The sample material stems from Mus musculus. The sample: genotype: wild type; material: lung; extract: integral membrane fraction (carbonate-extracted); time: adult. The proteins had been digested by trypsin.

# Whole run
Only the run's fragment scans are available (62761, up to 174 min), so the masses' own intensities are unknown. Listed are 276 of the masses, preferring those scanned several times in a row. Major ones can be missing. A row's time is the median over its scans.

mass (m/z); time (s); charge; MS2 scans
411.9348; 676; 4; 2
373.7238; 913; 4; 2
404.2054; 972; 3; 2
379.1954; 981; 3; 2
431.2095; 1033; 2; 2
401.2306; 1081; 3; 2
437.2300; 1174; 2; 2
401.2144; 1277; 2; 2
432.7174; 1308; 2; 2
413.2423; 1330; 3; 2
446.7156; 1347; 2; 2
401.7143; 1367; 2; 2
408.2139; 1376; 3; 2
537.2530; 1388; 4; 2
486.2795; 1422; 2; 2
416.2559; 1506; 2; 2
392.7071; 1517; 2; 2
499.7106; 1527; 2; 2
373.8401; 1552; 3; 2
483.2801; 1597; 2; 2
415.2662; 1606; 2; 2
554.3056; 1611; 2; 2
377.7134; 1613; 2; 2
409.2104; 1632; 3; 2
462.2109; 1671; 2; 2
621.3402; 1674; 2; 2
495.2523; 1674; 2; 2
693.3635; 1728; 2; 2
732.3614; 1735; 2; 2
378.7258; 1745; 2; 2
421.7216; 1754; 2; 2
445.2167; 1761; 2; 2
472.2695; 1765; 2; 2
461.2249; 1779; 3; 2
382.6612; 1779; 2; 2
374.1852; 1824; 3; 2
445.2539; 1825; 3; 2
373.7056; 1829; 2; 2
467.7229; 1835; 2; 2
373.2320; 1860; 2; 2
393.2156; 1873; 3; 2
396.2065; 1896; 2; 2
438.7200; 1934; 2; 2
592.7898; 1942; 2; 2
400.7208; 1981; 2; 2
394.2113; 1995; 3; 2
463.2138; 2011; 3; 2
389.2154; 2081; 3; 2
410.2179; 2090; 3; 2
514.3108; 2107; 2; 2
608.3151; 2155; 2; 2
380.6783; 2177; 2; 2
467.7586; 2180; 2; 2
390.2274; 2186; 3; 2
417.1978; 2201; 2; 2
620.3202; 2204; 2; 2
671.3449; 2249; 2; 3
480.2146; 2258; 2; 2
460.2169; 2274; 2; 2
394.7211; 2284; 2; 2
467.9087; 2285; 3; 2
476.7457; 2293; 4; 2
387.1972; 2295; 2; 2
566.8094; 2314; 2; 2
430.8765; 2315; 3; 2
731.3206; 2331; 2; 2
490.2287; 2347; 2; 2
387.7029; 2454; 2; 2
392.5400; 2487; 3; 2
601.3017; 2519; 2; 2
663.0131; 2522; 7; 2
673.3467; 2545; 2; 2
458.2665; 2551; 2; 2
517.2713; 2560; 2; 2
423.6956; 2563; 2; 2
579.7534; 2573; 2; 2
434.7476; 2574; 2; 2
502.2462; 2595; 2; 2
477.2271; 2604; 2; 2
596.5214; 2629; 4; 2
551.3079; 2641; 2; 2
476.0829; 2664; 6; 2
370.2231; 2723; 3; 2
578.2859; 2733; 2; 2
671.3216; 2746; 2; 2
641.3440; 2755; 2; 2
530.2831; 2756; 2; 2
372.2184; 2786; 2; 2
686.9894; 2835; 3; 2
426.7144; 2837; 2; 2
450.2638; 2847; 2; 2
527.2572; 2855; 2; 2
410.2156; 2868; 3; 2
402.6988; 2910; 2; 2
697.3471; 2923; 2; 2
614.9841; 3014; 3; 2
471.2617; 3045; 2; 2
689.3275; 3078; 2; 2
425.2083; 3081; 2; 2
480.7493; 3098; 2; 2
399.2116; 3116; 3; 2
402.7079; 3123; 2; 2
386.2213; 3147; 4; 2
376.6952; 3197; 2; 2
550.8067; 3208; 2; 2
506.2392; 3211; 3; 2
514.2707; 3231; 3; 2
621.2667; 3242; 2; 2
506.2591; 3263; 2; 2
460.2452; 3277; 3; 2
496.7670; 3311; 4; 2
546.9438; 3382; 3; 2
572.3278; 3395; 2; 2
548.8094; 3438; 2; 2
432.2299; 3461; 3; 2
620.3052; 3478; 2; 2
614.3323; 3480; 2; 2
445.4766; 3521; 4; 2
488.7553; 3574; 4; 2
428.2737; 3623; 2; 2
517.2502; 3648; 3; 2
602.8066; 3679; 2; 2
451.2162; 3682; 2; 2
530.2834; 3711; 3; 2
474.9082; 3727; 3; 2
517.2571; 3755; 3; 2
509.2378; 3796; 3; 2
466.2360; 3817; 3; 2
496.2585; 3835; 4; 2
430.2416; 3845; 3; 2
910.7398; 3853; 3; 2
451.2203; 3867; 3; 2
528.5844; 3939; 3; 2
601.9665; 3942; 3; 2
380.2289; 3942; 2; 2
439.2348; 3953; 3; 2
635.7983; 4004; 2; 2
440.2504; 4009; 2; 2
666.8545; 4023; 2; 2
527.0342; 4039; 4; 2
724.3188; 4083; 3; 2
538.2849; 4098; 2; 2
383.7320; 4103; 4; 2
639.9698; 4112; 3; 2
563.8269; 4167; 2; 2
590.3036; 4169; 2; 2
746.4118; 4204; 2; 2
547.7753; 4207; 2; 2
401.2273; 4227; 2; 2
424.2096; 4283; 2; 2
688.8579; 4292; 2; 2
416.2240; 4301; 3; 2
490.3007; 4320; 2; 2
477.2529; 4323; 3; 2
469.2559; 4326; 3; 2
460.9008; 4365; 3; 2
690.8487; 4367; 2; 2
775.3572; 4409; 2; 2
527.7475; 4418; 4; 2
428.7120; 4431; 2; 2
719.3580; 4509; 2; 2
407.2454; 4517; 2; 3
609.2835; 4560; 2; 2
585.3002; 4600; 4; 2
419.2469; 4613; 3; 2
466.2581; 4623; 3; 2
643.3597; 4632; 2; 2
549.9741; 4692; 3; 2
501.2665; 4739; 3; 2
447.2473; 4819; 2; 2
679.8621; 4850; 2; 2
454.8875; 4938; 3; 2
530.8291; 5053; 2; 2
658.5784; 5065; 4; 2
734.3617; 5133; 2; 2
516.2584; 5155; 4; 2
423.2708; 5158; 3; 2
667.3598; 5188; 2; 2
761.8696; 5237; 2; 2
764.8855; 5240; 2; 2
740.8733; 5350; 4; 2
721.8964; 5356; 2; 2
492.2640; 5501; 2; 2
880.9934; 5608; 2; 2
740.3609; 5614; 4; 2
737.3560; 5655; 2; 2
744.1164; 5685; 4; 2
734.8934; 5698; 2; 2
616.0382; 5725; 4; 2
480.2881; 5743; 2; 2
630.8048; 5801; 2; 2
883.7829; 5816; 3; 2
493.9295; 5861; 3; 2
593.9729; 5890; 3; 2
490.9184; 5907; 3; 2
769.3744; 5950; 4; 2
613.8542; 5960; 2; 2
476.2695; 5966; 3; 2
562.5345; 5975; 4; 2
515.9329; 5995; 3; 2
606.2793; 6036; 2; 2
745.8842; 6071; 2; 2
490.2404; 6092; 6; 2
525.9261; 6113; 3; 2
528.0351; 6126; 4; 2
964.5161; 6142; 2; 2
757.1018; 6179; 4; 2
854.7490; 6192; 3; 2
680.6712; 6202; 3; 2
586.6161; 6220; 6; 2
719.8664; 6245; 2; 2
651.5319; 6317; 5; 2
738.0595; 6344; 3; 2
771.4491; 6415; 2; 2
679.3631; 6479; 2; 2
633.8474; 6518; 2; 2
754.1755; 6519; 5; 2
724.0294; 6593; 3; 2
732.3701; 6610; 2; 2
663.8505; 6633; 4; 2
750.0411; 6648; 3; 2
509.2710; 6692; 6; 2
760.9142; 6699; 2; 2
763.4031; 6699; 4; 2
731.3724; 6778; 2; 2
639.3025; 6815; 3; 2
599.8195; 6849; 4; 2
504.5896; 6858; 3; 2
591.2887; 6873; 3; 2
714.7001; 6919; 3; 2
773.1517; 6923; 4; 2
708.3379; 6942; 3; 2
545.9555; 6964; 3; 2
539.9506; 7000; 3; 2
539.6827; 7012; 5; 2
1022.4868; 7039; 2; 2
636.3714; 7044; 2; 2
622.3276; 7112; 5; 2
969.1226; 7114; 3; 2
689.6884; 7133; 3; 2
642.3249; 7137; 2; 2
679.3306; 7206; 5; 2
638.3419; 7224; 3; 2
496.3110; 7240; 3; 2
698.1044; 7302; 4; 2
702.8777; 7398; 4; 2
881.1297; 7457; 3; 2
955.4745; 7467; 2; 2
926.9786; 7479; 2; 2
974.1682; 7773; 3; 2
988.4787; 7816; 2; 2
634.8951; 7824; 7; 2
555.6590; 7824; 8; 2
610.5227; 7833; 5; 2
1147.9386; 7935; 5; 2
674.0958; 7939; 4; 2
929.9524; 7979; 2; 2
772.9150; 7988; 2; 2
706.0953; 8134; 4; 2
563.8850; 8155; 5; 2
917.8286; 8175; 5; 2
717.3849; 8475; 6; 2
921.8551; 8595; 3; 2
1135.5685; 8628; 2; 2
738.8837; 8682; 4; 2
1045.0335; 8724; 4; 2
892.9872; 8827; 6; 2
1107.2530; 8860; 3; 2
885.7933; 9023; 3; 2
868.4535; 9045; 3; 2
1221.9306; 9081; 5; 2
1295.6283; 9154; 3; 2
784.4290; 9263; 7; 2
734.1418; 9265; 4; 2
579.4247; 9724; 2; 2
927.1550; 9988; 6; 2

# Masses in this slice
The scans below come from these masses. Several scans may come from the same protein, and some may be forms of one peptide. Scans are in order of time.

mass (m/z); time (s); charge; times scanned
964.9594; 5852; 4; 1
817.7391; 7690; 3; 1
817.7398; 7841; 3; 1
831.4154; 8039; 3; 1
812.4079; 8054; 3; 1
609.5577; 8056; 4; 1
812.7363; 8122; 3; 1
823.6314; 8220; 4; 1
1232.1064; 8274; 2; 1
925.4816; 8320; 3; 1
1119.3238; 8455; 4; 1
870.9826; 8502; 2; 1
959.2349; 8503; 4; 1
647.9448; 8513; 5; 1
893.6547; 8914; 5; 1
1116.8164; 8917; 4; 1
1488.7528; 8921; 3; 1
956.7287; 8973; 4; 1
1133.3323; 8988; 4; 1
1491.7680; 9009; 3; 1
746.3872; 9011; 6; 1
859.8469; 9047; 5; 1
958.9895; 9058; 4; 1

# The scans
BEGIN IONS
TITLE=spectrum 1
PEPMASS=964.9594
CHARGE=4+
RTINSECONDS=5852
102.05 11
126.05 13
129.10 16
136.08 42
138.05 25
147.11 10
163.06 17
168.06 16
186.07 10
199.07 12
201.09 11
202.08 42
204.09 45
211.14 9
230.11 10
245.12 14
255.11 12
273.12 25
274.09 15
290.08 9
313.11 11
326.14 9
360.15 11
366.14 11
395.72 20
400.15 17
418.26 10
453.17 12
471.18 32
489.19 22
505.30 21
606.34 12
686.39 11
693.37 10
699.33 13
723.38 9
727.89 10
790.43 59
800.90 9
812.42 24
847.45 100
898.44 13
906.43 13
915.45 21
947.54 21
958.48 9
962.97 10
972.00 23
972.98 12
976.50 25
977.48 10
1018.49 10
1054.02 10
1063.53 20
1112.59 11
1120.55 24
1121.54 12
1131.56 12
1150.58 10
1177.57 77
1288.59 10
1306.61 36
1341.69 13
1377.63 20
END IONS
Peak labels: y_1 at 147.11, y_4 at 418.26, y_5 at 505.30, y_6 at 606.34, y_7 at 693.37, y_8 at 790.43, y_8++ at 395.72, y_9 at 847.45, y_10 at 976.50, y_11 at 1063.53, y_12 at 1120.55, y_13 at 1177.57, y_14 at 1306.61, y_15 at 1377.63, b_3 at 202.08, b_4 at 273.12, b_5 at 360.15, b_6 at 489.19, b_8 at 699.33, b_9 at 812.42, b_16++ at 800.90, b_18++ at 915.45, b_19++ at 972.00, y_1-H2O at 129.10, y_10-H2O at 958.48, y_14-H2O at 1288.59, b_4-H2O at 255.11, b_6-H2O at 471.18, b_19-H2O++ at 962.97, a_4 at 245.12, int AE at 201.09, int PL at 211.14, int TQ at 230.11, imm. E at 102.05, imm. Y at 136.08
What it could be:
- SGGASEPLLPHQPSLETQLYC(+57.02)GRAEGGSEGPSTSGTLK selected as M+1	moderate
- SGGASEPLLPHQPSLETQ(+0.98)LYC(+57.02)GRAEGGSEGPSTSGTLK	very weak
The extra dalton could be deamidation or an isotope peak.

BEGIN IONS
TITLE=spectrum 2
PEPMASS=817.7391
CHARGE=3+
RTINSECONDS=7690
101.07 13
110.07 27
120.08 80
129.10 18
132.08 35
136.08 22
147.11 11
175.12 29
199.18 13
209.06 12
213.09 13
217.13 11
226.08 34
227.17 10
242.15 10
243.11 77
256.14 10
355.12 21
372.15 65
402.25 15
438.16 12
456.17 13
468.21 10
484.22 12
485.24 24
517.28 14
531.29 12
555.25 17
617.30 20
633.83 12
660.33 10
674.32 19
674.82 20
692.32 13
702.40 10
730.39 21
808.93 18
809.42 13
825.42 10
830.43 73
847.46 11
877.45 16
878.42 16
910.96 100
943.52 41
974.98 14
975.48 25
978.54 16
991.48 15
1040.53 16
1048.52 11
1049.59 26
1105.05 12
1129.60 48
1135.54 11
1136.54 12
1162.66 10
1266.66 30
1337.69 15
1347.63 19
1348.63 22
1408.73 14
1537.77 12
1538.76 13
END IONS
Peak labels: y_1 at 175.12, y_3 at 402.25, y_4 at 531.29, y_5 at 660.33, y_7 at 830.43, y_8 at 943.52, y_9 at 1129.60, y_10 at 1266.66, y_10++ at 633.83, y_11 at 1337.69, y_12 at 1408.73, y_13 at 1537.77, y_17++ at 1040.53, y_18++ at 1105.05, b_2 at 243.11, b_3 at 372.15, b_4 at 485.24, y_15-H2O++ at 910.96, y_16-H2O++ at 974.98, y_16-NH3++ at 975.48, b_2-NH3 at 226.08, b_3-NH3 at 355.12, b_4-NH3 at 468.21, int LQ at 242.15, imm. Q at 101.07, imm. H at 110.07, y_13 isotope at 1538.76
What it could be:
- NQELQW(+15.99)VEAAHWIGLEENLR	moderate

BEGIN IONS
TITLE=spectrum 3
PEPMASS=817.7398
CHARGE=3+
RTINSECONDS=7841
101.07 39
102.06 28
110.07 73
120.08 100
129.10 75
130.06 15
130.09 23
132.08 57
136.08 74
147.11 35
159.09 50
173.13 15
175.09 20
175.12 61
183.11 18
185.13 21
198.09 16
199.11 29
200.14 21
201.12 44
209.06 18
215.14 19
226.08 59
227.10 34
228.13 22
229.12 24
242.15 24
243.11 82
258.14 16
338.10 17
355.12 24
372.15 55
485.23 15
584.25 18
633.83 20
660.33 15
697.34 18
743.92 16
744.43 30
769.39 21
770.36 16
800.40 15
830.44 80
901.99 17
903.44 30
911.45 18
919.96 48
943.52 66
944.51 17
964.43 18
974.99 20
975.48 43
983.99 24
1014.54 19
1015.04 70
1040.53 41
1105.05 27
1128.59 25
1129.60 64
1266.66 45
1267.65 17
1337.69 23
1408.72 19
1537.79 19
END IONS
Peak labels: y_1 at 175.12, y_5 at 660.33, y_7 at 830.44, y_8 at 943.52, y_9 at 1129.60, y_10 at 1266.66, y_10++ at 633.83, y_11 at 1337.69, y_12 at 1408.72, y_13 at 1537.79, y_13++ at 769.39, y_15++ at 919.96, y_16++ at 983.99, y_17++ at 1040.53, y_18++ at 1105.05, b_2 at 243.11, b_3 at 372.15, b_4 at 485.23, y_15-NH3++ at 911.45, y_16-H2O++ at 974.99, y_16-NH3++ at 975.48, b_2-NH3 at 226.08, b_3-NH3 at 355.12, int NL-CO at 200.14, int VE-CO at 201.12, int NL at 228.13, int VE at 229.12, int LQ at 242.15, imm. Q at 101.07, imm. E at 102.06, imm. H at 110.07, imm. W at 159.09
What it could be:
- NQELQW(+15.99)VEAAHWIGLEENLR	moderate

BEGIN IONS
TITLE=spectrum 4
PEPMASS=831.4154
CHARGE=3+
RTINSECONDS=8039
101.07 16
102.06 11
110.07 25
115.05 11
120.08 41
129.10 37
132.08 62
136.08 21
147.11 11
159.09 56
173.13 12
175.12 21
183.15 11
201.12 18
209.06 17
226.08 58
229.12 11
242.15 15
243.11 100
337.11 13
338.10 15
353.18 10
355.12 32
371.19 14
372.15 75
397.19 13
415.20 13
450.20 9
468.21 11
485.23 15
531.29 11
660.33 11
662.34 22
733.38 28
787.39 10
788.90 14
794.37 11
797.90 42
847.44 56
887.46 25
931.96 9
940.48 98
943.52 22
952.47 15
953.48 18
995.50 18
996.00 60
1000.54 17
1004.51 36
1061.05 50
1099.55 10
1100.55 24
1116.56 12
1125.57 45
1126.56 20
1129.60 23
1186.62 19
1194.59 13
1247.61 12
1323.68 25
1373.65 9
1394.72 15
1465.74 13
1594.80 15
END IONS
Peak labels: y_1 at 175.12, y_4 at 531.29, y_5 at 660.33, y_8 at 943.52, y_9 at 1129.60, y_10 at 1323.68, y_10++ at 662.34, y_11 at 1394.72, y_12 at 1465.74, y_12++ at 733.38, y_13 at 1594.80, y_13++ at 797.90, y_14++ at 847.44, y_15++ at 940.48, y_16++ at 1004.51, y_17++ at 1061.05, y_18++ at 1125.57, b_2 at 243.11, b_3 at 372.15, b_4 at 485.23, y_13-H2O++ at 788.90, y_15-NH3++ at 931.96, y_16-H2O++ at 995.50, y_16-NH3++ at 996.00, y_18-H2O++ at 1116.56, b_2-NH3 at 226.08, b_3-NH3 at 355.12, b_4-NH3 at 468.21, int VE-CO at 201.12, int VE at 229.12, int LQ at 242.15, int QEL-H2O at 353.18, int QEL at 371.19, int WVE-H2O at 397.19, int WVE at 415.20, imm. Q at 101.07, imm. E at 102.06, imm. H at 110.07, imm. W at 159.09
What it could be:
- NQELQWVEAAH(+57.02)WIGLEENLR	weak
- NQELQWVEAAHWIGLE(+57.02)ENLR	very weak
Localization is not certain.

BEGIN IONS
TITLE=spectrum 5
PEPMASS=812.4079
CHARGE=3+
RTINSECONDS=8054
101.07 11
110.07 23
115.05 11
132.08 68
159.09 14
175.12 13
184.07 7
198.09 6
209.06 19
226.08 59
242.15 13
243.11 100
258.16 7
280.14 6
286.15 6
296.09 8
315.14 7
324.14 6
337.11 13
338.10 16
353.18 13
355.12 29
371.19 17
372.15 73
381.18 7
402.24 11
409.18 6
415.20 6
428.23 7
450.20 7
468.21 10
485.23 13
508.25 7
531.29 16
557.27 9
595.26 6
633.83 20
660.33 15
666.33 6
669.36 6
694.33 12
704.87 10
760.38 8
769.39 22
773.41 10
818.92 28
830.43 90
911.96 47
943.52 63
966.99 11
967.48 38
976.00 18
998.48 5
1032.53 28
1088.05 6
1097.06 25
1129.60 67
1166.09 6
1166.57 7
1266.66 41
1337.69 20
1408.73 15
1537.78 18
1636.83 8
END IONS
Peak labels: y_1 at 175.12, y_3 at 402.24, y_4 at 531.29, y_5 at 660.33, y_6 at 773.41, y_7 at 830.43, y_8 at 943.52, y_9 at 1129.60, y_10 at 1266.66, y_10++ at 633.83, y_11 at 1337.69, y_11++ at 669.36, y_12 at 1408.73, y_12++ at 704.87, y_13 at 1537.78, y_13++ at 769.39, y_14 at 1636.83, y_14++ at 818.92, y_15++ at 911.96, y_16++ at 976.00, y_17++ at 1032.53, y_18++ at 1097.06, b_2 at 243.11, b_3 at 372.15, b_4 at 485.23, y_13-H2O++ at 760.38, y_16-H2O++ at 966.99, y_16-NH3++ at 967.48, y_18-H2O++ at 1088.05, b_2-NH3 at 226.08, b_3-NH3 at 355.12, b_4-NH3 at 468.21, int LQ at 242.15, int WV-CO at 258.16, int AAH at 280.14, int WV at 286.15, int QW at 315.14, int HW at 324.14, int QEL-H2O at 353.18, int QEL at 371.19, int EAAH at 409.18, int WVE at 415.20, int LQW at 428.23, int ELQW at 557.27, imm. Q at 101.07, imm. H at 110.07, imm. W at 159.09
What it could be:
- NQELQWVEAAHWIGLEENLR	very strong

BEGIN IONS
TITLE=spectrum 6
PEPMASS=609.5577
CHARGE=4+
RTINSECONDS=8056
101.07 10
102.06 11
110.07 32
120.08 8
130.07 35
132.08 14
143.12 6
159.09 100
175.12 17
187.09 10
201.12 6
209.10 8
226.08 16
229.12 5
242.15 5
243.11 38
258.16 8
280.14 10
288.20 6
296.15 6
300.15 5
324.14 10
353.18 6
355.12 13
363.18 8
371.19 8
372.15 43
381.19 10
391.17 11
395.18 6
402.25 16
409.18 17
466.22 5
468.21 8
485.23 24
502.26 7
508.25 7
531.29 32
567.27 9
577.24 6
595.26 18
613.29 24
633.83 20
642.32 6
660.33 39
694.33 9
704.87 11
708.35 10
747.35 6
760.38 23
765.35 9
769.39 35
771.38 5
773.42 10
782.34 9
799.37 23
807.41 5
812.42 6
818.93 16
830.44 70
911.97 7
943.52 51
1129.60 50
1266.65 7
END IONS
The same neutral mass as scan 5, in a different charge state and at about the same time. Recurring here: scan 5's y_8, y_9, y_10, y_10++, y_12++, y_13++, y_14++ and y_15++.
Peak labels: y_1 at 175.12, y_2 at 288.20, y_3 at 402.25, y_4 at 531.29, y_5 at 660.33, y_6 at 773.42, y_7 at 830.44, y_8 at 943.52, y_9 at 1129.60, y_10 at 1266.65, y_10++ at 633.83, y_12++ at 704.87, y_13++ at 769.39, y_14++ at 818.93, y_15++ at 911.97, b_2 at 243.11, b_3 at 372.15, b_4 at 485.23, b_5 at 613.29, b_6 at 799.37, y_5-H2O at 642.32, y_7-H2O at 812.42, y_13-H2O++ at 760.38, b_2-NH3 at 226.08, b_3-NH3 at 355.12, b_4-NH3 at 468.21, b_6-NH3 at 782.34, a_6 at 771.38, int VE-CO at 201.12, int AH at 209.10, int VE at 229.12, int LQ at 242.15, int AAH at 280.14, int HW-CO at 296.15, int HW at 324.14, int QEL-H2O at 353.18, int QEL at 371.19, int AHW at 395.18, int EAAH at 409.18, int AAHW at 466.22, imm. Q at 101.07, imm. E at 102.06, imm. H at 110.07, imm. W at 159.09
What it could be:
- NQELQWVEAAHWIGLEENLR	very strong

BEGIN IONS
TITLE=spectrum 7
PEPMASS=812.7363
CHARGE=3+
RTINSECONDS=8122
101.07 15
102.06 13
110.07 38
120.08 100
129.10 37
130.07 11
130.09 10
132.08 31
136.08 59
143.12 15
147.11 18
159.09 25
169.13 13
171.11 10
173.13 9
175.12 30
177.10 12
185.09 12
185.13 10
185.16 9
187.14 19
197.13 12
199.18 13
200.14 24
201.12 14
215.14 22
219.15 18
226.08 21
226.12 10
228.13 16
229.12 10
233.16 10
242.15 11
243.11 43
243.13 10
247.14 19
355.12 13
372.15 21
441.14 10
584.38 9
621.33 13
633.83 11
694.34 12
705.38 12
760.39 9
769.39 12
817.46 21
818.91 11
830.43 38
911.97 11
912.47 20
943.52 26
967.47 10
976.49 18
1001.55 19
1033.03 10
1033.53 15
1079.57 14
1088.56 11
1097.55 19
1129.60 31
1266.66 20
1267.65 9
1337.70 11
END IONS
Against scan 5, this peptide measures about 0.99 Da heavier. Recurring here: scan 5's y_7, y_8, y_9, y_10, y_10++, y_11, y_13++ and y_15++. Shifted by that mass, divided by the ion's charge: scan 5's y_16++ to 976.49, y_17++ to 1033.03, y_18++ to 1097.55.
Peak labels: y_1 at 175.12, y_7 at 830.43, y_8 at 943.52, y_9 at 1129.60, y_10 at 1266.66, y_10++ at 633.83, y_11 at 1337.70, y_13++ at 769.39, y_15++ at 911.97, y_16++ at 976.49, y_17++ at 1033.03, y_18++ at 1097.55, b_2 at 243.11, b_3 at 372.15, y_13-H2O++ at 760.39, b_2-NH3 at 226.08, b_3-NH3 at 355.12, imm. Q at 101.07, imm. E at 102.06, imm. H at 110.07, imm. W at 159.09, y_15++ isotope at 912.47, y_17++ isotope at 1033.53
What it could be:
- NQELQ(+0.98)WVEAAHWIGLEENLR	very strong

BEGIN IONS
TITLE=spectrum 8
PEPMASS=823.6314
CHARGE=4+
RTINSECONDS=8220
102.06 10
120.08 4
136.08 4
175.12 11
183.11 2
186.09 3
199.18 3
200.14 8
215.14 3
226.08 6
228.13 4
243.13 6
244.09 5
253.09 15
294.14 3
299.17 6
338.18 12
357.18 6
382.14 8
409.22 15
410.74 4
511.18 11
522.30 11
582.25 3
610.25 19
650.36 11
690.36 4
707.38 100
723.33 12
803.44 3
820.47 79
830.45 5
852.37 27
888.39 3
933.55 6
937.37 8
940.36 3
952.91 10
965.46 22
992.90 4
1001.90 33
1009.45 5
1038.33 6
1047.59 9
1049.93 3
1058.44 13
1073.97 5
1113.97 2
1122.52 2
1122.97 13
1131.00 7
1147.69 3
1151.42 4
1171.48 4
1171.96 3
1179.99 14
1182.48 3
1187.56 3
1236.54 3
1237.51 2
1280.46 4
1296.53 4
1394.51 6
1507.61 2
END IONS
Peak labels: y_1 at 175.12, y_2 at 338.18, y_3 at 409.22, y_4 at 522.30, y_5 at 650.36, y_6 at 707.38, y_7 at 820.47, y_7++ at 410.74, y_8 at 933.55, y_9 at 1047.59, b_2 at 253.09, b_3 at 382.14, b_4 at 511.18, b_5 at 610.25, b_6 at 723.33, b_7 at 852.37, b_8 at 965.46, b_16++ at 1001.90, b_17++ at 1058.44, b_18++ at 1122.97, b_19++ at 1179.99, b_20++ at 1236.54, y_6-NH3 at 690.36, y_7-NH3 at 803.44, b_15-H3PO4++ at 888.39, b_16-H3PO4++ at 952.91, b_16-H2O++ at 992.90, b_17-H3PO4++ at 1009.45, b_17-NH3++ at 1049.93, b_18-H3PO4++ at 1073.97, b_18-H2O++ at 1113.97, b_19-H3PO4++ at 1131.00, b_19-NH3++ at 1171.48, a_5 at 582.25, int GQ at 186.09, int NI-CO at 200.14, int LE-CO at 215.14, int EN-H2O at 226.08, int NI at 228.13, int LE at 243.13, int EN at 244.09, int IGQ at 299.17, int LEN at 357.18, imm. E at 102.06, imm. Y at 136.08
What it could be:
- DHEEVLEIPDRDS(+79.97)EEELENIIGQIAYR	strong

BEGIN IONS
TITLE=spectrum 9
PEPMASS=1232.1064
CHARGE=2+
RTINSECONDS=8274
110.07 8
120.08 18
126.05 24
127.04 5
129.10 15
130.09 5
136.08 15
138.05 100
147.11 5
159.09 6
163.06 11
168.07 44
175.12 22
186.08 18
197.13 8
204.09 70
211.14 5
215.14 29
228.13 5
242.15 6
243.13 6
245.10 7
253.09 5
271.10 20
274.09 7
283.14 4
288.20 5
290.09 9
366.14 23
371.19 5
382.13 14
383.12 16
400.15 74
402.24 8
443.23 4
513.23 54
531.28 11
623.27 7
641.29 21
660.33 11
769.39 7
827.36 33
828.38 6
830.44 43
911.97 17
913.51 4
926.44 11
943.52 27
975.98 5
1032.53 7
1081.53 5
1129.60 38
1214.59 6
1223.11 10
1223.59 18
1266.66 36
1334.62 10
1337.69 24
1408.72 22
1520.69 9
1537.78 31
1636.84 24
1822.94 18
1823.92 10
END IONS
Compared with scan 5, this peptide measures about 28.00 Da heavier. Shared peaks include that scan's y_11, y_12, y_13, y_13++, y_14, y_15++, y_16++ and y_17++. Shifted by that mass: that scan's b_2 to 271.10, b_3 to 400.15, b_4 to 513.23.
Peak labels: y_1 at 175.12, y_2 at 288.20, y_3 at 402.24, y_4 at 531.28, y_5 at 660.33, y_7 at 830.44, y_8 at 943.52, y_9 at 1129.60, y_10 at 1266.66, y_11 at 1337.69, y_12 at 1408.72, y_13 at 1537.78, y_13++ at 769.39, y_14 at 1636.84, y_15 at 1822.94, y_15++ at 911.97, y_16++ at 975.98, y_17++ at 1032.53, b_2 at 271.10, b_3 at 400.15, b_4 at 513.23, b_5 at 641.29, b_6 at 827.36, b_7 at 926.44, b_11 at 1334.62, b_12 at 1520.69, b_2-H2O at 253.09, b_3-H2O at 382.13, b_3-NH3 at 383.12, b_5-H2O at 623.27, parent-H2O++ at 1223.11, parent-NH3++ at 1223.59, int EL-CO at 215.14, int NL at 228.13, int LQ at 242.15, int EL at 243.13, int QEL at 371.19, imm. H at 110.07, imm. W at 159.09
What it could be:
- (+27.99)-NQELQWVEAAHWIGLEENLR	strong

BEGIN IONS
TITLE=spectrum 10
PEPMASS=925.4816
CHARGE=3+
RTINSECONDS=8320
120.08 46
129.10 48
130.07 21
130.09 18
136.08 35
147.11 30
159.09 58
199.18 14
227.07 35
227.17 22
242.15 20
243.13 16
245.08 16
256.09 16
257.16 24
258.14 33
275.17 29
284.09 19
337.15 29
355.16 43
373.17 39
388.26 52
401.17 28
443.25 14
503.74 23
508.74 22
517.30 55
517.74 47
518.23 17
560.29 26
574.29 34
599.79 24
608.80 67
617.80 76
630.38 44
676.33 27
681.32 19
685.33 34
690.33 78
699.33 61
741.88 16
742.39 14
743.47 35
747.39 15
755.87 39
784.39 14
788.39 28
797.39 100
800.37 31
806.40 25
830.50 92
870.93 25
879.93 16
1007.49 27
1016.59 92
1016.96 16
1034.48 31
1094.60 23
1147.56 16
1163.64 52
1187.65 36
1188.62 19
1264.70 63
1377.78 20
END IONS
Peak labels: y_1 at 147.11, y_2 at 275.17, y_3 at 388.26, y_4 at 517.30, y_5 at 630.38, y_6 at 743.47, y_7 at 830.50, y_8 at 1016.59, y_9 at 1163.64, y_10 at 1264.70, y_11 at 1377.78, y_18++ at 1094.60, y_19++ at 1187.65, b_2 at 245.08, b_4 at 401.17, b_7 at 800.37, b_9 at 1034.48, b_9++ at 517.74, b_10 at 1147.56, b_10++ at 574.29, b_11++ at 617.80, b_12++ at 699.33, b_13++ at 755.87, b_14++ at 806.40, b_15++ at 879.93, y_1-H2O at 129.10, y_1-NH3 at 130.09, y_2-H2O at 257.16, y_2-NH3 at 258.14, b_2-H2O at 227.07, b_3-H2O at 284.09, b_9-H2O++ at 508.74, b_11-H2O++ at 608.80, b_12-H2O++ at 690.33, b_14-H2O++ at 797.39, b_15-H2O++ at 870.93, b_17-H2O++ at 1007.49, a_4 at 373.17, int LL-CO at 199.18, int LL at 227.17, int LQ at 242.15, int LE at 243.13, int SLLE at 443.25, imm. F at 120.08, imm. Y at 136.08, imm. W at 159.09
What it could be:
- EDGVWGRPHLSYLTFWSLLELQK	very strong

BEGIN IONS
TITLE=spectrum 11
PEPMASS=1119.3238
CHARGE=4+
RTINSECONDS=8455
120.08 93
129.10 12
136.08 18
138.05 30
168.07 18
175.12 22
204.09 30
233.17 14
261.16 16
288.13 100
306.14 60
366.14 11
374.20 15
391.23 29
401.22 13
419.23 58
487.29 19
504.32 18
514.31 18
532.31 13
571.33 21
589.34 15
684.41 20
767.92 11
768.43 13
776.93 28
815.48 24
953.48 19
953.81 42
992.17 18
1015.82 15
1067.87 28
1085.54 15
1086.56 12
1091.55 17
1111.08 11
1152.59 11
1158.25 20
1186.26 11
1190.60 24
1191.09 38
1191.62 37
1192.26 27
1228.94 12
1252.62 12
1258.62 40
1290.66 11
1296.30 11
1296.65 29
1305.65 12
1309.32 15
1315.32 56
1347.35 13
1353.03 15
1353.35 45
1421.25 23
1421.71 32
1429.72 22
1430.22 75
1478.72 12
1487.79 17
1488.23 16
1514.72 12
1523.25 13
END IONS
Peak labels: y_1 at 175.12, y_6 at 815.48, y_12++ at 776.93, y_18++ at 1190.60, y_22++ at 1429.72, y_22+++ at 953.48, b_3 at 306.14, b_4 at 419.23, b_5 at 532.31, b_6 at 589.34, y_12-H2O++ at 767.92, y_12-NH3++ at 768.43, y_23-NH3++ at 1478.72, b_3-H2O at 288.13, b_4-H2O at 401.22, b_5-H2O at 514.31, b_6-H2O at 571.33, b_7-H2O at 684.41, a_4 at 391.23, a_5 at 504.32, int FL-CO at 233.17, int FL at 261.16, imm. F at 120.08, imm. Y at 136.08, y_22+++ isotope at 953.81, y_18++ isotope at 1191.09
What it could be:
- GTFLLGLAETSLAGVAN(+0.98)HLLDC(+57.02)FIYEDQIRPQDREELLR	weak
- GTFLLGLAETSLAGVANHLLDC(+57.02)FIYEDQIRPQDREELLR selected as M+1	very weak
- GTFLLGLAETSLAGVANHLLDC(+57.02)FIYEDQ(+0.98)IRPQDREELLR	very weak

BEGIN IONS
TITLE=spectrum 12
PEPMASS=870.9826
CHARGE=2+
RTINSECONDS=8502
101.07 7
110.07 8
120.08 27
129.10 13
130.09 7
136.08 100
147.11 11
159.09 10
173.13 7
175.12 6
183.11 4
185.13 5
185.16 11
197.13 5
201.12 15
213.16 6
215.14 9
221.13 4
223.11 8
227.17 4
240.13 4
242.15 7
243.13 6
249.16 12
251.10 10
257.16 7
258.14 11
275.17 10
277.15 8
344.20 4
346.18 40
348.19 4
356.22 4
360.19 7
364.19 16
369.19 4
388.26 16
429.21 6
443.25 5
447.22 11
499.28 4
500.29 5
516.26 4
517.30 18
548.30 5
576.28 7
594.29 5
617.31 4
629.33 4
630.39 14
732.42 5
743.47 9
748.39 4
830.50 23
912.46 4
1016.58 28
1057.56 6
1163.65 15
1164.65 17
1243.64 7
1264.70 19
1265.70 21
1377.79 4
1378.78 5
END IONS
Relative to scan 10, the neutral mass is about 1033.47 Da lighter. The peaks in common include scan 10's y_4, y_5, y_6, y_7, y_8, y_9, y_10 and y_11.
Peak labels: y_1 at 147.11, y_2 at 275.17, y_3 at 388.26, y_4 at 517.30, y_5 at 630.39, y_6 at 743.47, y_7 at 830.50, y_8 at 1016.58, y_9 at 1163.65, y_10 at 1264.70, y_11 at 1377.79, b_2 at 201.12, b_3 at 364.19, y_1-H2O at 129.10, y_1-NH3 at 130.09, y_2-H2O at 257.16, y_2-NH3 at 258.14, y_4-H2O at 499.28, b_2-H2O at 183.11, b_3-H2O at 346.18, a_2 at 173.13, int LT-H2O at 197.13, int LT at 215.14, int SY-CO at 223.11, int LL at 227.17, int LQ at 242.15, int LE at 243.13, int YL-CO at 249.16, int SY at 251.10, int YL at 277.15, int LLE at 356.22, int SLLE at 443.25, int WSLL at 500.29, imm. Q at 101.07, imm. F at 120.08, imm. Y at 136.08, imm. W at 159.09, y_9 isotope at 1164.65, y_10 isotope at 1265.70, y_11 isotope at 1378.78
What it could be:
- LSYLTFWSLLELQK	very strong

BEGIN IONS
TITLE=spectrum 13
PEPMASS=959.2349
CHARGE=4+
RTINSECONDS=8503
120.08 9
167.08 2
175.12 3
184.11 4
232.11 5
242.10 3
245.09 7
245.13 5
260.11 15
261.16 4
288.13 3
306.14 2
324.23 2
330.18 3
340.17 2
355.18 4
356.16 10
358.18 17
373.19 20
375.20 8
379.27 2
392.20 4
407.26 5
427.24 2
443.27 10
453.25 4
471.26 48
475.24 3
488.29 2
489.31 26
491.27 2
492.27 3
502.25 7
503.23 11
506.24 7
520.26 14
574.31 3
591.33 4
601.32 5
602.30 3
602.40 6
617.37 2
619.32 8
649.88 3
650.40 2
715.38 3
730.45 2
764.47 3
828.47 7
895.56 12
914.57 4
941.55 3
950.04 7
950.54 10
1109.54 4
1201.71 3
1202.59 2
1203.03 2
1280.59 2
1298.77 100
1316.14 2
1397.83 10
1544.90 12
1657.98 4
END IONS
Peak labels: y_1 at 175.12, y_17++ at 1109.54, y_22++ at 1316.14, b_3 at 306.14, b_3-H2O at 288.13, imm. F at 120.08
What it could be:
- GTFLLGLAETSLAGVAN(+0.98)HLLDC(+57.02)FIYEDQIRPQDR	weak

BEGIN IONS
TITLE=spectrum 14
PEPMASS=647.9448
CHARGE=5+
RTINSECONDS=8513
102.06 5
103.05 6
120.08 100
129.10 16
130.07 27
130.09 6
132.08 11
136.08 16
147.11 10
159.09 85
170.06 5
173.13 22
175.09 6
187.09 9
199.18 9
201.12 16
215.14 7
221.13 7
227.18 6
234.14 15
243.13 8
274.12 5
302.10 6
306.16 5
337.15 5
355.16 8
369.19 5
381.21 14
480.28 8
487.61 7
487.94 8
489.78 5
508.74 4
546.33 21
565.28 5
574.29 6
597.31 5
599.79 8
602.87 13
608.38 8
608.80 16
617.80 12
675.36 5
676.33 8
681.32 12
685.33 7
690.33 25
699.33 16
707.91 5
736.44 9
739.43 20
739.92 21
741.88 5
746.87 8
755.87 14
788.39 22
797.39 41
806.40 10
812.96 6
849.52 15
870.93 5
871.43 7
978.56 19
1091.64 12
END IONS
Against scan 10, the neutral mass is about 461.26 Da heavier. The peaks in common include that scan's b_10++, b_11++, b_12++, b_13++, b_14++ and y_1. Shifted by that mass: scan 10's y_2 to 736.44 (y_6 here), y_3 to 849.52 (y_7 here), y_4 to 978.56 (y_8 here), y_5 to 1091.64 (y_9 here).
Peak labels: y_1 at 147.11, y_2 at 234.14, y_3 at 381.21, y_4 at 480.28, y_5 at 608.38, y_6 at 736.44, y_7 at 849.52, y_8 at 978.56, y_8++ at 489.78, y_9 at 1091.64, y_9++ at 546.33, y_10++ at 602.87, y_12++ at 739.43, y_13++ at 812.96, b_3 at 302.10, b_10++ at 574.29, b_11++ at 617.80, b_12++ at 699.33, b_13++ at 755.87, b_14++ at 806.40, y_1-H2O at 129.10, y_1-NH3 at 130.09, b_9-H2O++ at 508.74, b_10-H2O++ at 565.28, b_11-H2O++ at 608.80, b_12-H2O++ at 690.33, b_13-H2O++ at 746.87, b_14-H2O++ at 797.39, b_15-H2O++ at 870.93, b_15-NH3++ at 871.43, a_1 at 102.06, int LS-CO at 173.13, int LL-CO at 199.18, int LS at 201.12, int LT at 215.14, int LL at 227.18, int LE at 243.13, int WS at 274.12, imm. F at 120.08, imm. Y at 136.08, imm. W at 159.09, y_12++ isotope at 739.92
What it could be:
- EDGVWGRPHLSYLTFWSLLELQKVFSK	very strong

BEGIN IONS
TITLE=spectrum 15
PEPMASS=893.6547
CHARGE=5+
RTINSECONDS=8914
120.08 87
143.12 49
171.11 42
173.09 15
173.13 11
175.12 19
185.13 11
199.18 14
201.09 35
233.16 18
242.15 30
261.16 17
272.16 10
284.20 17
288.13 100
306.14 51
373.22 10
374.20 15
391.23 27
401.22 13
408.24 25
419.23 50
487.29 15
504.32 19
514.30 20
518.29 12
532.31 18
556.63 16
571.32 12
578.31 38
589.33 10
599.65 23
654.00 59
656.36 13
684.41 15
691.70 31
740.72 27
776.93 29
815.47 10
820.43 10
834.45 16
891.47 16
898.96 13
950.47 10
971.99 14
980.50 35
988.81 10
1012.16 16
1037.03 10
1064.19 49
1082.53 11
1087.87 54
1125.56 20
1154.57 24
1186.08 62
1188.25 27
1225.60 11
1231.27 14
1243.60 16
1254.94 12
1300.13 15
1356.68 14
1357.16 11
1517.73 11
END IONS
Peak labels: y_1 at 175.12, y_6 at 815.47, y_6++ at 408.24, y_9++ at 578.31, y_10++ at 656.36, y_12++ at 776.93, y_12+++ at 518.29, y_13++ at 834.45, y_13+++ at 556.63, y_14++ at 898.96, y_14+++ at 599.65, y_15++ at 980.50, y_15+++ at 654.00, y_16++ at 1037.03, y_16+++ at 691.70, y_17+++ at 740.72, y_18++ at 1186.08, y_20++ at 1300.13, y_22+++ at 950.47, y_24++ at 1517.73, y_24+++ at 1012.16, y_26+++ at 1064.19, y_27+++ at 1087.87, y_28+++ at 1125.56, y_29+++ at 1154.57, y_30+++ at 1188.25, y_31+++ at 1231.27, y_32+++ at 1254.94, b_3 at 306.14, b_4 at 419.23, b_5 at 532.31, b_6 at 589.33, y_15-NH3++ at 971.99, b_3-H2O at 288.13, b_4-H2O at 401.22, b_5-H2O at 514.30, b_6-H2O at 571.32, b_7-H2O at 684.41, a_4 at 391.23, a_5 at 504.32, int LG-CO at 143.12, int LG at 171.11, int AE-CO at 173.09, int LA at 185.13, int AE at 201.09, int FL-CO at 233.16, int QI at 242.15, int FL at 261.16, int SLA at 272.16, int LLG at 284.20, imm. F at 120.08
What it could be:
- GTFLLGLAETSLAGVANHLLDC(+47.98)FIYEDQIRPQDREELLR	strong

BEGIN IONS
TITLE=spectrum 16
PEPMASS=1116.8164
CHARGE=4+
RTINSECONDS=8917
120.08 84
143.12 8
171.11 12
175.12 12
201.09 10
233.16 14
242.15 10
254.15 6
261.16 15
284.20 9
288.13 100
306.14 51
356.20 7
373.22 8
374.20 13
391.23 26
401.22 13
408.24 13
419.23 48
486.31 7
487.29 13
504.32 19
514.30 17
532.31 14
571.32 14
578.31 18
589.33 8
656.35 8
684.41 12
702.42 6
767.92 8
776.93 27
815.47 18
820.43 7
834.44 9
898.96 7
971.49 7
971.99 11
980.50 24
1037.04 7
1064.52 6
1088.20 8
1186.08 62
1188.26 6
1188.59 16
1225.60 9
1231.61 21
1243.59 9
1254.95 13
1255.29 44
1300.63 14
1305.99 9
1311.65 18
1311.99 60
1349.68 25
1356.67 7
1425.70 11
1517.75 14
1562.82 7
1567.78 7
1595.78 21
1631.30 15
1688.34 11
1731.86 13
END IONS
Same neutral mass as scan 15, in a different charge state and at about the same time. Shared peaks include scan 15's y_13++, y_14++, y_15++, y_16++, y_18++, y_24++, y_30+++ and y_32+++.
Peak labels: y_1 at 175.12, y_6 at 815.47, y_6++ at 408.24, y_9++ at 578.31, y_10++ at 656.35, y_12++ at 776.93, y_13++ at 834.44, y_14++ at 898.96, y_15++ at 980.50, y_16++ at 1037.04, y_18++ at 1186.08, y_19++ at 1243.59, y_21++ at 1356.67, y_24++ at 1517.75, y_26++ at 1595.78, y_27++ at 1631.30, y_30+++ at 1188.26, y_32+++ at 1254.95, y_34+++ at 1311.65, b_3 at 306.14, b_4 at 419.23, b_5 at 532.31, b_6 at 589.33, b_7 at 702.42, y_12-H2O++ at 767.92, y_15-H2O++ at 971.49, y_15-NH3++ at 971.99, b_3-H2O at 288.13, b_4-H2O at 401.22, b_5-H2O at 514.30, b_6-H2O at 571.32, b_7-H2O at 684.41, a_4 at 391.23, a_5 at 504.32, int LG-CO at 143.12, int LG at 171.11, int AE at 201.09, int FL-CO at 233.16, int QI at 242.15, int FL at 261.16, int LLG at 284.20, imm. F at 120.08, y_30+++ isotope at 1188.59, y_32+++ isotope at 1255.29, y_34+++ isotope at 1311.99
What it could be:
- GTFLLGLAETSLAGVANHLLDC(+47.98)FIYEDQIRPQDREELLR	strong

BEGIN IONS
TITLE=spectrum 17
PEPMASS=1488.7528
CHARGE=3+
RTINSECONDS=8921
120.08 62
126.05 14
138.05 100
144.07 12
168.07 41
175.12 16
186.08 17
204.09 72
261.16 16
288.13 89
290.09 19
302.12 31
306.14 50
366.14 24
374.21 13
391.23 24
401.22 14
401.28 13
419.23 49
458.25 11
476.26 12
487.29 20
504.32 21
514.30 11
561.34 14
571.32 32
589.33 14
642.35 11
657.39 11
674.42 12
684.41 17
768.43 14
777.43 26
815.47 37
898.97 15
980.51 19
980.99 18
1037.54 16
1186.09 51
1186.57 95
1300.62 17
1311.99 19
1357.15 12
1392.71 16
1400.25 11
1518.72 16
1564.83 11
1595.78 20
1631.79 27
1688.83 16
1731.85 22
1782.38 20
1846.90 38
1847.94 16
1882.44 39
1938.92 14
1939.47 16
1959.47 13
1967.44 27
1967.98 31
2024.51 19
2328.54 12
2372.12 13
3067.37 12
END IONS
Peak labels: y_1 at 175.12, y_3 at 401.28, y_6 at 815.47, y_14++ at 898.97, y_15++ at 980.51, y_18++ at 1186.09, y_26++ at 1595.78, b_3 at 306.14, b_4 at 419.23, b_6 at 589.33, b_35++ at 1967.98, y_5-NH3 at 642.35, b_3-H2O at 288.13, b_4-H2O at 401.22, b_5-H2O at 514.30, b_6-H2O at 571.32, b_7-H2O at 684.41, b_35-NH3++ at 1959.47, a_4 at 391.23, a_6 at 561.34, imm. F at 120.08
What it could be:
- GTFLLGLAETSLAGVANHLLDC(+47.98)FIYEDQIRPQDREELLR	very weak

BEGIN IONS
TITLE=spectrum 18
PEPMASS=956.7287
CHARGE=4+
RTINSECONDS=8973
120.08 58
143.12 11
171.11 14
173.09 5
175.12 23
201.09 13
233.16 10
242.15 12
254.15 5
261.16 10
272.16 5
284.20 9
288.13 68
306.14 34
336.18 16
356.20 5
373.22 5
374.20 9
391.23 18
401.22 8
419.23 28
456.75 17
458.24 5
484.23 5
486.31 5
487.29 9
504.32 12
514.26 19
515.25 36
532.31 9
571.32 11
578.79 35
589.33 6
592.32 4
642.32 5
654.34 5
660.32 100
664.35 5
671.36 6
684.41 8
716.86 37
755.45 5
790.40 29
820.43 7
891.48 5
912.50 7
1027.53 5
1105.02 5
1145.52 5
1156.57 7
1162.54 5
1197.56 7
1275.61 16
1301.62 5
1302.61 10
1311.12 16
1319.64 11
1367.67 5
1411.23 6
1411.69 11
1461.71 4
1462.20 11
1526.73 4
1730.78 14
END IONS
Relative to scan 16, the neutral mass is about 640.35 Da lighter. The peaks in common include scan 16's b_3, b_4, b_5, b_6 and y_1. Shifted by that mass, divided by the ion's charge: scan 16's y_10++ to 336.18 (y_5++ here), y_12++ to 456.75 (y_7++ here), y_13++ to 514.26 (y_8++ here), y_14++ to 578.79 (y_9++ here), y_15++ to 660.32 (y_10++ here).
Peak labels: y_1 at 175.12, y_4 at 515.25, y_5 at 671.36, y_5++ at 336.18, y_7 at 912.50, y_7++ at 456.75, y_8 at 1027.53, y_8++ at 514.26, y_9 at 1156.57, y_9++ at 578.79, y_10 at 1319.64, y_10++ at 660.32, y_11++ at 716.86, y_12++ at 790.40, y_13 at 1730.78, y_17++ at 1105.02, y_19++ at 1197.56, y_21++ at 1275.61, y_22++ at 1311.12, y_23++ at 1367.67, y_25++ at 1461.71, b_3 at 306.14, b_4 at 419.23, b_5 at 532.31, b_6 at 589.33, y_10-H2O at 1301.62, y_10-NH3 at 1302.61, b_3-H2O at 288.13, b_4-H2O at 401.22, b_6-H2O at 571.32, b_7-H2O at 684.41, b_8-H2O at 755.45, a_4 at 391.23, a_5 at 504.32, int LG-CO at 143.12, int LG at 171.11, int AE-CO at 173.09, int AE at 201.09, int FL-CO at 233.16, int QI at 242.15, int SLA-H2O at 254.15, int FL at 261.16, int SLA at 272.16, int LLG at 284.20, imm. F at 120.08, y_25++ isotope at 1462.20
What it could be:
- GTFLLGLAETSLAGVANHLLDC(+47.98)FIYEDQIRPQDR	strong

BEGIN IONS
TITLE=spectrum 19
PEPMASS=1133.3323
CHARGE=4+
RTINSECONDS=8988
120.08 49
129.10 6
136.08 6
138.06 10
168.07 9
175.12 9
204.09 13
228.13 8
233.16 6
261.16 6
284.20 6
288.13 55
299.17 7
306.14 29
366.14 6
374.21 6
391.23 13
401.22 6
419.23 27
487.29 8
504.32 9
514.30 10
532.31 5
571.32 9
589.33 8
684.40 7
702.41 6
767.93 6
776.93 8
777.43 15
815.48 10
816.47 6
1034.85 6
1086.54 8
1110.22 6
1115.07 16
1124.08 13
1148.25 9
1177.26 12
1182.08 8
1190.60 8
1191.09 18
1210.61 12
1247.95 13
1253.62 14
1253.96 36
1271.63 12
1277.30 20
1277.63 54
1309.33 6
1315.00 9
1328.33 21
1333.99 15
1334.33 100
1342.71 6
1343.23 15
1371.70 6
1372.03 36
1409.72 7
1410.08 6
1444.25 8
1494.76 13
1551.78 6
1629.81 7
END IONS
Peak labels: none made
What it could be: unknown

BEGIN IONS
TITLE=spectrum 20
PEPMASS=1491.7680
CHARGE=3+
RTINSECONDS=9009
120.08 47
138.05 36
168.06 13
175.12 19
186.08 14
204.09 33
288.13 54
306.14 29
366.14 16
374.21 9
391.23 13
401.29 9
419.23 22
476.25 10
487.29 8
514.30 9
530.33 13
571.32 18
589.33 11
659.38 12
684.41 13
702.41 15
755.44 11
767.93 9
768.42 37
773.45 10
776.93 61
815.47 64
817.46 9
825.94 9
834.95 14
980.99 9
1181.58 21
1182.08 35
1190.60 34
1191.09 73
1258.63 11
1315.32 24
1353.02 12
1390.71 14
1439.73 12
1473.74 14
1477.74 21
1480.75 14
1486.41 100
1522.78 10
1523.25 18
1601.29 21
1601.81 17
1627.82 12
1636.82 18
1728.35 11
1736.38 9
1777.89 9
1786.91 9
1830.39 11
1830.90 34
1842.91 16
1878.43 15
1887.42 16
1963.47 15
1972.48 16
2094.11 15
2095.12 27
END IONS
Against scan 15, this peptide measures about 9.05 Da heavier. Recurring here: scan 15's b_3, b_4, b_6, y_1, y_6 and y_12++. Moved by the same mass, divided by the ion's charge: that scan's y_18++ to 1190.60.
Peak labels: y_1 at 175.12, y_3 at 401.29, y_4 at 530.33, y_5 at 659.38, y_6 at 815.47, y_12++ at 776.93, y_18++ at 1190.60, b_3 at 306.14, b_4 at 419.23, b_6 at 589.33, b_7 at 702.41, b_8 at 773.45, b_21 at 2094.11, b_35++ at 1972.48, y_12-H2O++ at 767.93, y_12-NH3++ at 768.42, y_13-NH3++ at 825.94, y_18-H2O++ at 1181.58, y_18-NH3++ at 1182.08, y_23-H2O++ at 1477.74, y_30-NH3++ at 1777.89, b_3-H2O at 288.13, b_5-H2O at 514.30, b_6-H2O at 571.32, b_7-H2O at 684.41, b_8-H2O at 755.44, b_35-H2O++ at 1963.47, a_4 at 391.23, imm. F at 120.08, b_21 isotope at 2095.12
What it could be:
- GTFLLGLAETSLAGVANHLLDC(+57.02)FIYEDQIRPQDREELLR	strong

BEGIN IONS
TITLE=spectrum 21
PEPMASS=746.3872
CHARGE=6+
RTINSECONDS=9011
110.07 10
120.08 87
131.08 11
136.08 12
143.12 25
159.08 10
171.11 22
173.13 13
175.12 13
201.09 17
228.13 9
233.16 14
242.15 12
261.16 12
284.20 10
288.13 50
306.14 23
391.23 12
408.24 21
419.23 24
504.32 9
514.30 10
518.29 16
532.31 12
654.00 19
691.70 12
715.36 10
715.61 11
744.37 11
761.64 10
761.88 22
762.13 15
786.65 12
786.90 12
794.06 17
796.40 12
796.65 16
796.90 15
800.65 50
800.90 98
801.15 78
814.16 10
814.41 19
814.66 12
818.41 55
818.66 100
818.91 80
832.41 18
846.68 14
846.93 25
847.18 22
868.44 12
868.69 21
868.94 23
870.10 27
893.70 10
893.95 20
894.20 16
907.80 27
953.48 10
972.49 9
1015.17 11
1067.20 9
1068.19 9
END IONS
Same neutral mass as scan 20, at another charge and at about the same time. Recurring here: that scan's b_3, b_4 and y_1.
Peak labels: y_1 at 175.12, y_6++ at 408.24, y_12+++ at 518.29, y_15+++ at 654.00, y_16+++ at 691.70, y_18+++ at 794.06, y_19+++ at 832.41, y_20+++ at 870.10, y_21+++ at 907.80, y_22+++ at 953.48, y_24+++ at 1015.17, y_26+++ at 1067.20, b_2 at 159.08, b_3 at 306.14, b_4 at 419.23, b_5 at 532.31, b_3-H2O at 288.13, b_5-H2O at 514.30, a_2 at 131.08, a_4 at 391.23, a_5 at 504.32, int AGV at 228.13, int GLA at 242.15, int LLG at 284.20, imm. H at 110.07, imm. F at 120.08, imm. Y at 136.08
What it could be:
- GTFLLGLAETSLAGVANHLLDC(+57.02)FIYEDQIRPQDREELLR	strong

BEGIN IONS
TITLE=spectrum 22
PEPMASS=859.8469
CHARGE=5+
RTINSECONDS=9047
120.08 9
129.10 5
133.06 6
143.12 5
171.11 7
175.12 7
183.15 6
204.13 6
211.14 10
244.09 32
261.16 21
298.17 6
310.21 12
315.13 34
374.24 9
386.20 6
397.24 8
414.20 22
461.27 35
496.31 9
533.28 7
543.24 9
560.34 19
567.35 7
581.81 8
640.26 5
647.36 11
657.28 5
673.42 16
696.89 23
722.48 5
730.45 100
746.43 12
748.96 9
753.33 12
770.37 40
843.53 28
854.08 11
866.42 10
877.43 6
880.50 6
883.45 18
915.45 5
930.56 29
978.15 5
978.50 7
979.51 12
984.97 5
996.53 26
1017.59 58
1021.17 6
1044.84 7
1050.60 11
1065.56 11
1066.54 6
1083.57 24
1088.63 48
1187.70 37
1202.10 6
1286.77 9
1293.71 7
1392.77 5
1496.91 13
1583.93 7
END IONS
Peak labels: y_1 at 175.12, y_19++ at 1202.10, y_22+++ at 877.43, b_8 at 880.50, b_10 at 1050.60, imm. F at 120.08
What it could be:
- VFSKGTFLLGLAETSLAGVANHLLDC(+57.02)FIYEDQIRPQDR selected as M+1	weak

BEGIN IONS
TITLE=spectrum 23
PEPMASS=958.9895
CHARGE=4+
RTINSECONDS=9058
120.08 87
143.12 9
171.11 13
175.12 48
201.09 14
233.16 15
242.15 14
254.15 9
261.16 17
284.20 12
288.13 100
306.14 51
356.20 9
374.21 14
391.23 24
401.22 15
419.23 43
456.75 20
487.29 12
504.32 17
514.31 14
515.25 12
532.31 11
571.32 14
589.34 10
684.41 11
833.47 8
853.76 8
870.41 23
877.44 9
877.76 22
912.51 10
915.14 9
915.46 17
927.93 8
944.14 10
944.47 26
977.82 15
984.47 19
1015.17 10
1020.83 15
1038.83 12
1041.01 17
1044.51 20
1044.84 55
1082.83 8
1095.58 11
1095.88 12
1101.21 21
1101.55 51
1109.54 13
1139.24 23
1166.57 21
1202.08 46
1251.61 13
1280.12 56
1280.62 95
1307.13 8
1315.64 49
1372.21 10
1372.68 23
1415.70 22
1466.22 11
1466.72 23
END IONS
Compared with scan 18, the neutral mass is about 9.04 Da heavier. Shared peaks include scan 18's b_3, b_4, b_5, b_6, y_1, y_4, y_7 and y_7++. Moved by the same mass, divided by the ion's charge: scan 18's y_17++ to 1109.54, y_19++ to 1202.08, y_21++ to 1280.12, y_22++ to 1315.64, y_25++ to 1466.22.
Peak labels: y_1 at 175.12, y_4 at 515.25, y_7 at 912.51, y_7++ at 456.75, y_13++ at 870.41, y_14++ at 927.93, y_15++ at 984.47, y_16++ at 1041.01, y_17++ at 1109.54, y_18++ at 1166.57, y_19++ at 1202.08, y_20++ at 1251.61, y_21++ at 1280.12, y_21+++ at 853.76, y_22++ at 1315.64, y_22+++ at 877.44, y_23+++ at 915.14, y_24++ at 1415.70, y_24+++ at 944.14, y_25++ at 1466.22, y_25+++ at 977.82, y_26+++ at 1020.83, y_27+++ at 1044.51, y_29+++ at 1101.21, b_3 at 306.14, b_4 at 419.23, b_5 at 532.31, b_6 at 589.34, b_31+++ at 1139.24, y_22-NH3++ at 1307.13, b_3-H2O at 288.13, b_4-H2O at 401.22, b_5-H2O at 514.31, b_6-H2O at 571.32, b_7-H2O at 684.41, a_4 at 391.23, a_5 at 504.32, int LG-CO at 143.12, int LG at 171.11, int AE at 201.09, int FL-CO at 233.16, int QI at 242.15, int FL at 261.16, int LLG at 284.20, imm. F at 120.08, y_24+++ isotope at 944.47, y_27+++ isotope at 1044.84, y_29+++ isotope at 1101.55, y_21++ isotope at 1280.62, y_25++ isotope at 1466.72
What it could be:
- GTFLLGLAETSLAGVANHLLDC(+57.02)FIYEDQIRPQDR	very strong

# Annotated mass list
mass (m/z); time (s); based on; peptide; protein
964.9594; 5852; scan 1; SGGASEPLLPHQPSLETQLYC(+57.02)GRAEGGSEGPSTSGTLK selected as M+1 (uncertain); a variant or close relative of Slc4a1
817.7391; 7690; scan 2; NQELQW(+15.99)VEAAHWIGLEENLR (uncertain); Slc4a1, if the peptide is right
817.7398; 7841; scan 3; NQELQW(+15.99)VEAAHWIGLEENLR (uncertain); Slc4a1, if the peptide is right
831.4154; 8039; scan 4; NQELQWVEAAH(+57.02)WIGLEENLR (only a guess); Slc4a1, if the peptide is right
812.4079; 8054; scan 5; NQELQWVEAAHWIGLEENLR; Slc4a1
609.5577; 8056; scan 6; NQELQWVEAAHWIGLEENLR; Slc4a1
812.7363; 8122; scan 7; NQELQ(+0.98)WVEAAHWIGLEENLR; Slc4a1
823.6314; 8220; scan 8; DHEEVLEIPDRDS(+79.97)EEELENIIGQIAYR; Slc4a1
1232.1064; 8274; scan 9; (+27.99)-NQELQWVEAAHWIGLEENLR; Slc4a1
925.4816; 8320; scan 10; EDGVWGRPHLSYLTFWSLLELQK; Slc4a1
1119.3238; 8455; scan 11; GTFLLGLAETSLAGVAN(+0.98)HLLDC(+57.02)FIYEDQIRPQDREELLR (uncertain); Slc4a1, if the peptide is right
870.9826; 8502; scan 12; LSYLTFWSLLELQK; Slc4a1
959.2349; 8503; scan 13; GTFLLGLAETSLAGVAN(+0.98)HLLDC(+57.02)FIYEDQIRPQDR (uncertain); Slc4a1, if the peptide is right
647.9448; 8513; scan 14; EDGVWGRPHLSYLTFWSLLELQKVFSK; Slc4a1
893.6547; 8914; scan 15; GTFLLGLAETSLAGVANHLLDC(+47.98)FIYEDQIRPQDREELLR; Slc4a1
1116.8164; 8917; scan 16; GTFLLGLAETSLAGVANHLLDC(+47.98)FIYEDQIRPQDREELLR; Slc4a1
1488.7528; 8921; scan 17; GTFLLGLAETSLAGVANHLLDC(+47.98)FIYEDQIRPQDREELLR (only a guess); Slc4a1, if the peptide is right
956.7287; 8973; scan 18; GTFLLGLAETSLAGVANHLLDC(+47.98)FIYEDQIRPQDR; Slc4a1
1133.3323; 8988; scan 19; no label; -
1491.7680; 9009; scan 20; GTFLLGLAETSLAGVANHLLDC(+57.02)FIYEDQIRPQDREELLR; Slc4a1
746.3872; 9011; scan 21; GTFLLGLAETSLAGVANHLLDC(+57.02)FIYEDQIRPQDREELLR; Slc4a1
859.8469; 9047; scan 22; VFSKGTFLLGLAETSLAGVANHLLDC(+57.02)FIYEDQIRPQDR selected as M+1 (uncertain); Slc4a1, if the peptide is right
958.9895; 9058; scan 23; GTFLLGLAETSLAGVANHLLDC(+57.02)FIYEDQIRPQDR; Slc4a1

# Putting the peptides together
- Scans 1, 5, 6, 7, 8, 9, 10, 12, 14, 15, 16, 18, 20, 21 and 23: 8 peptides of Band 3 anion transport protein (Slc4a1, P04919) or of its close relatives. Scans 2, 3, 4, 11, 13, 17 and 22 may belong here too.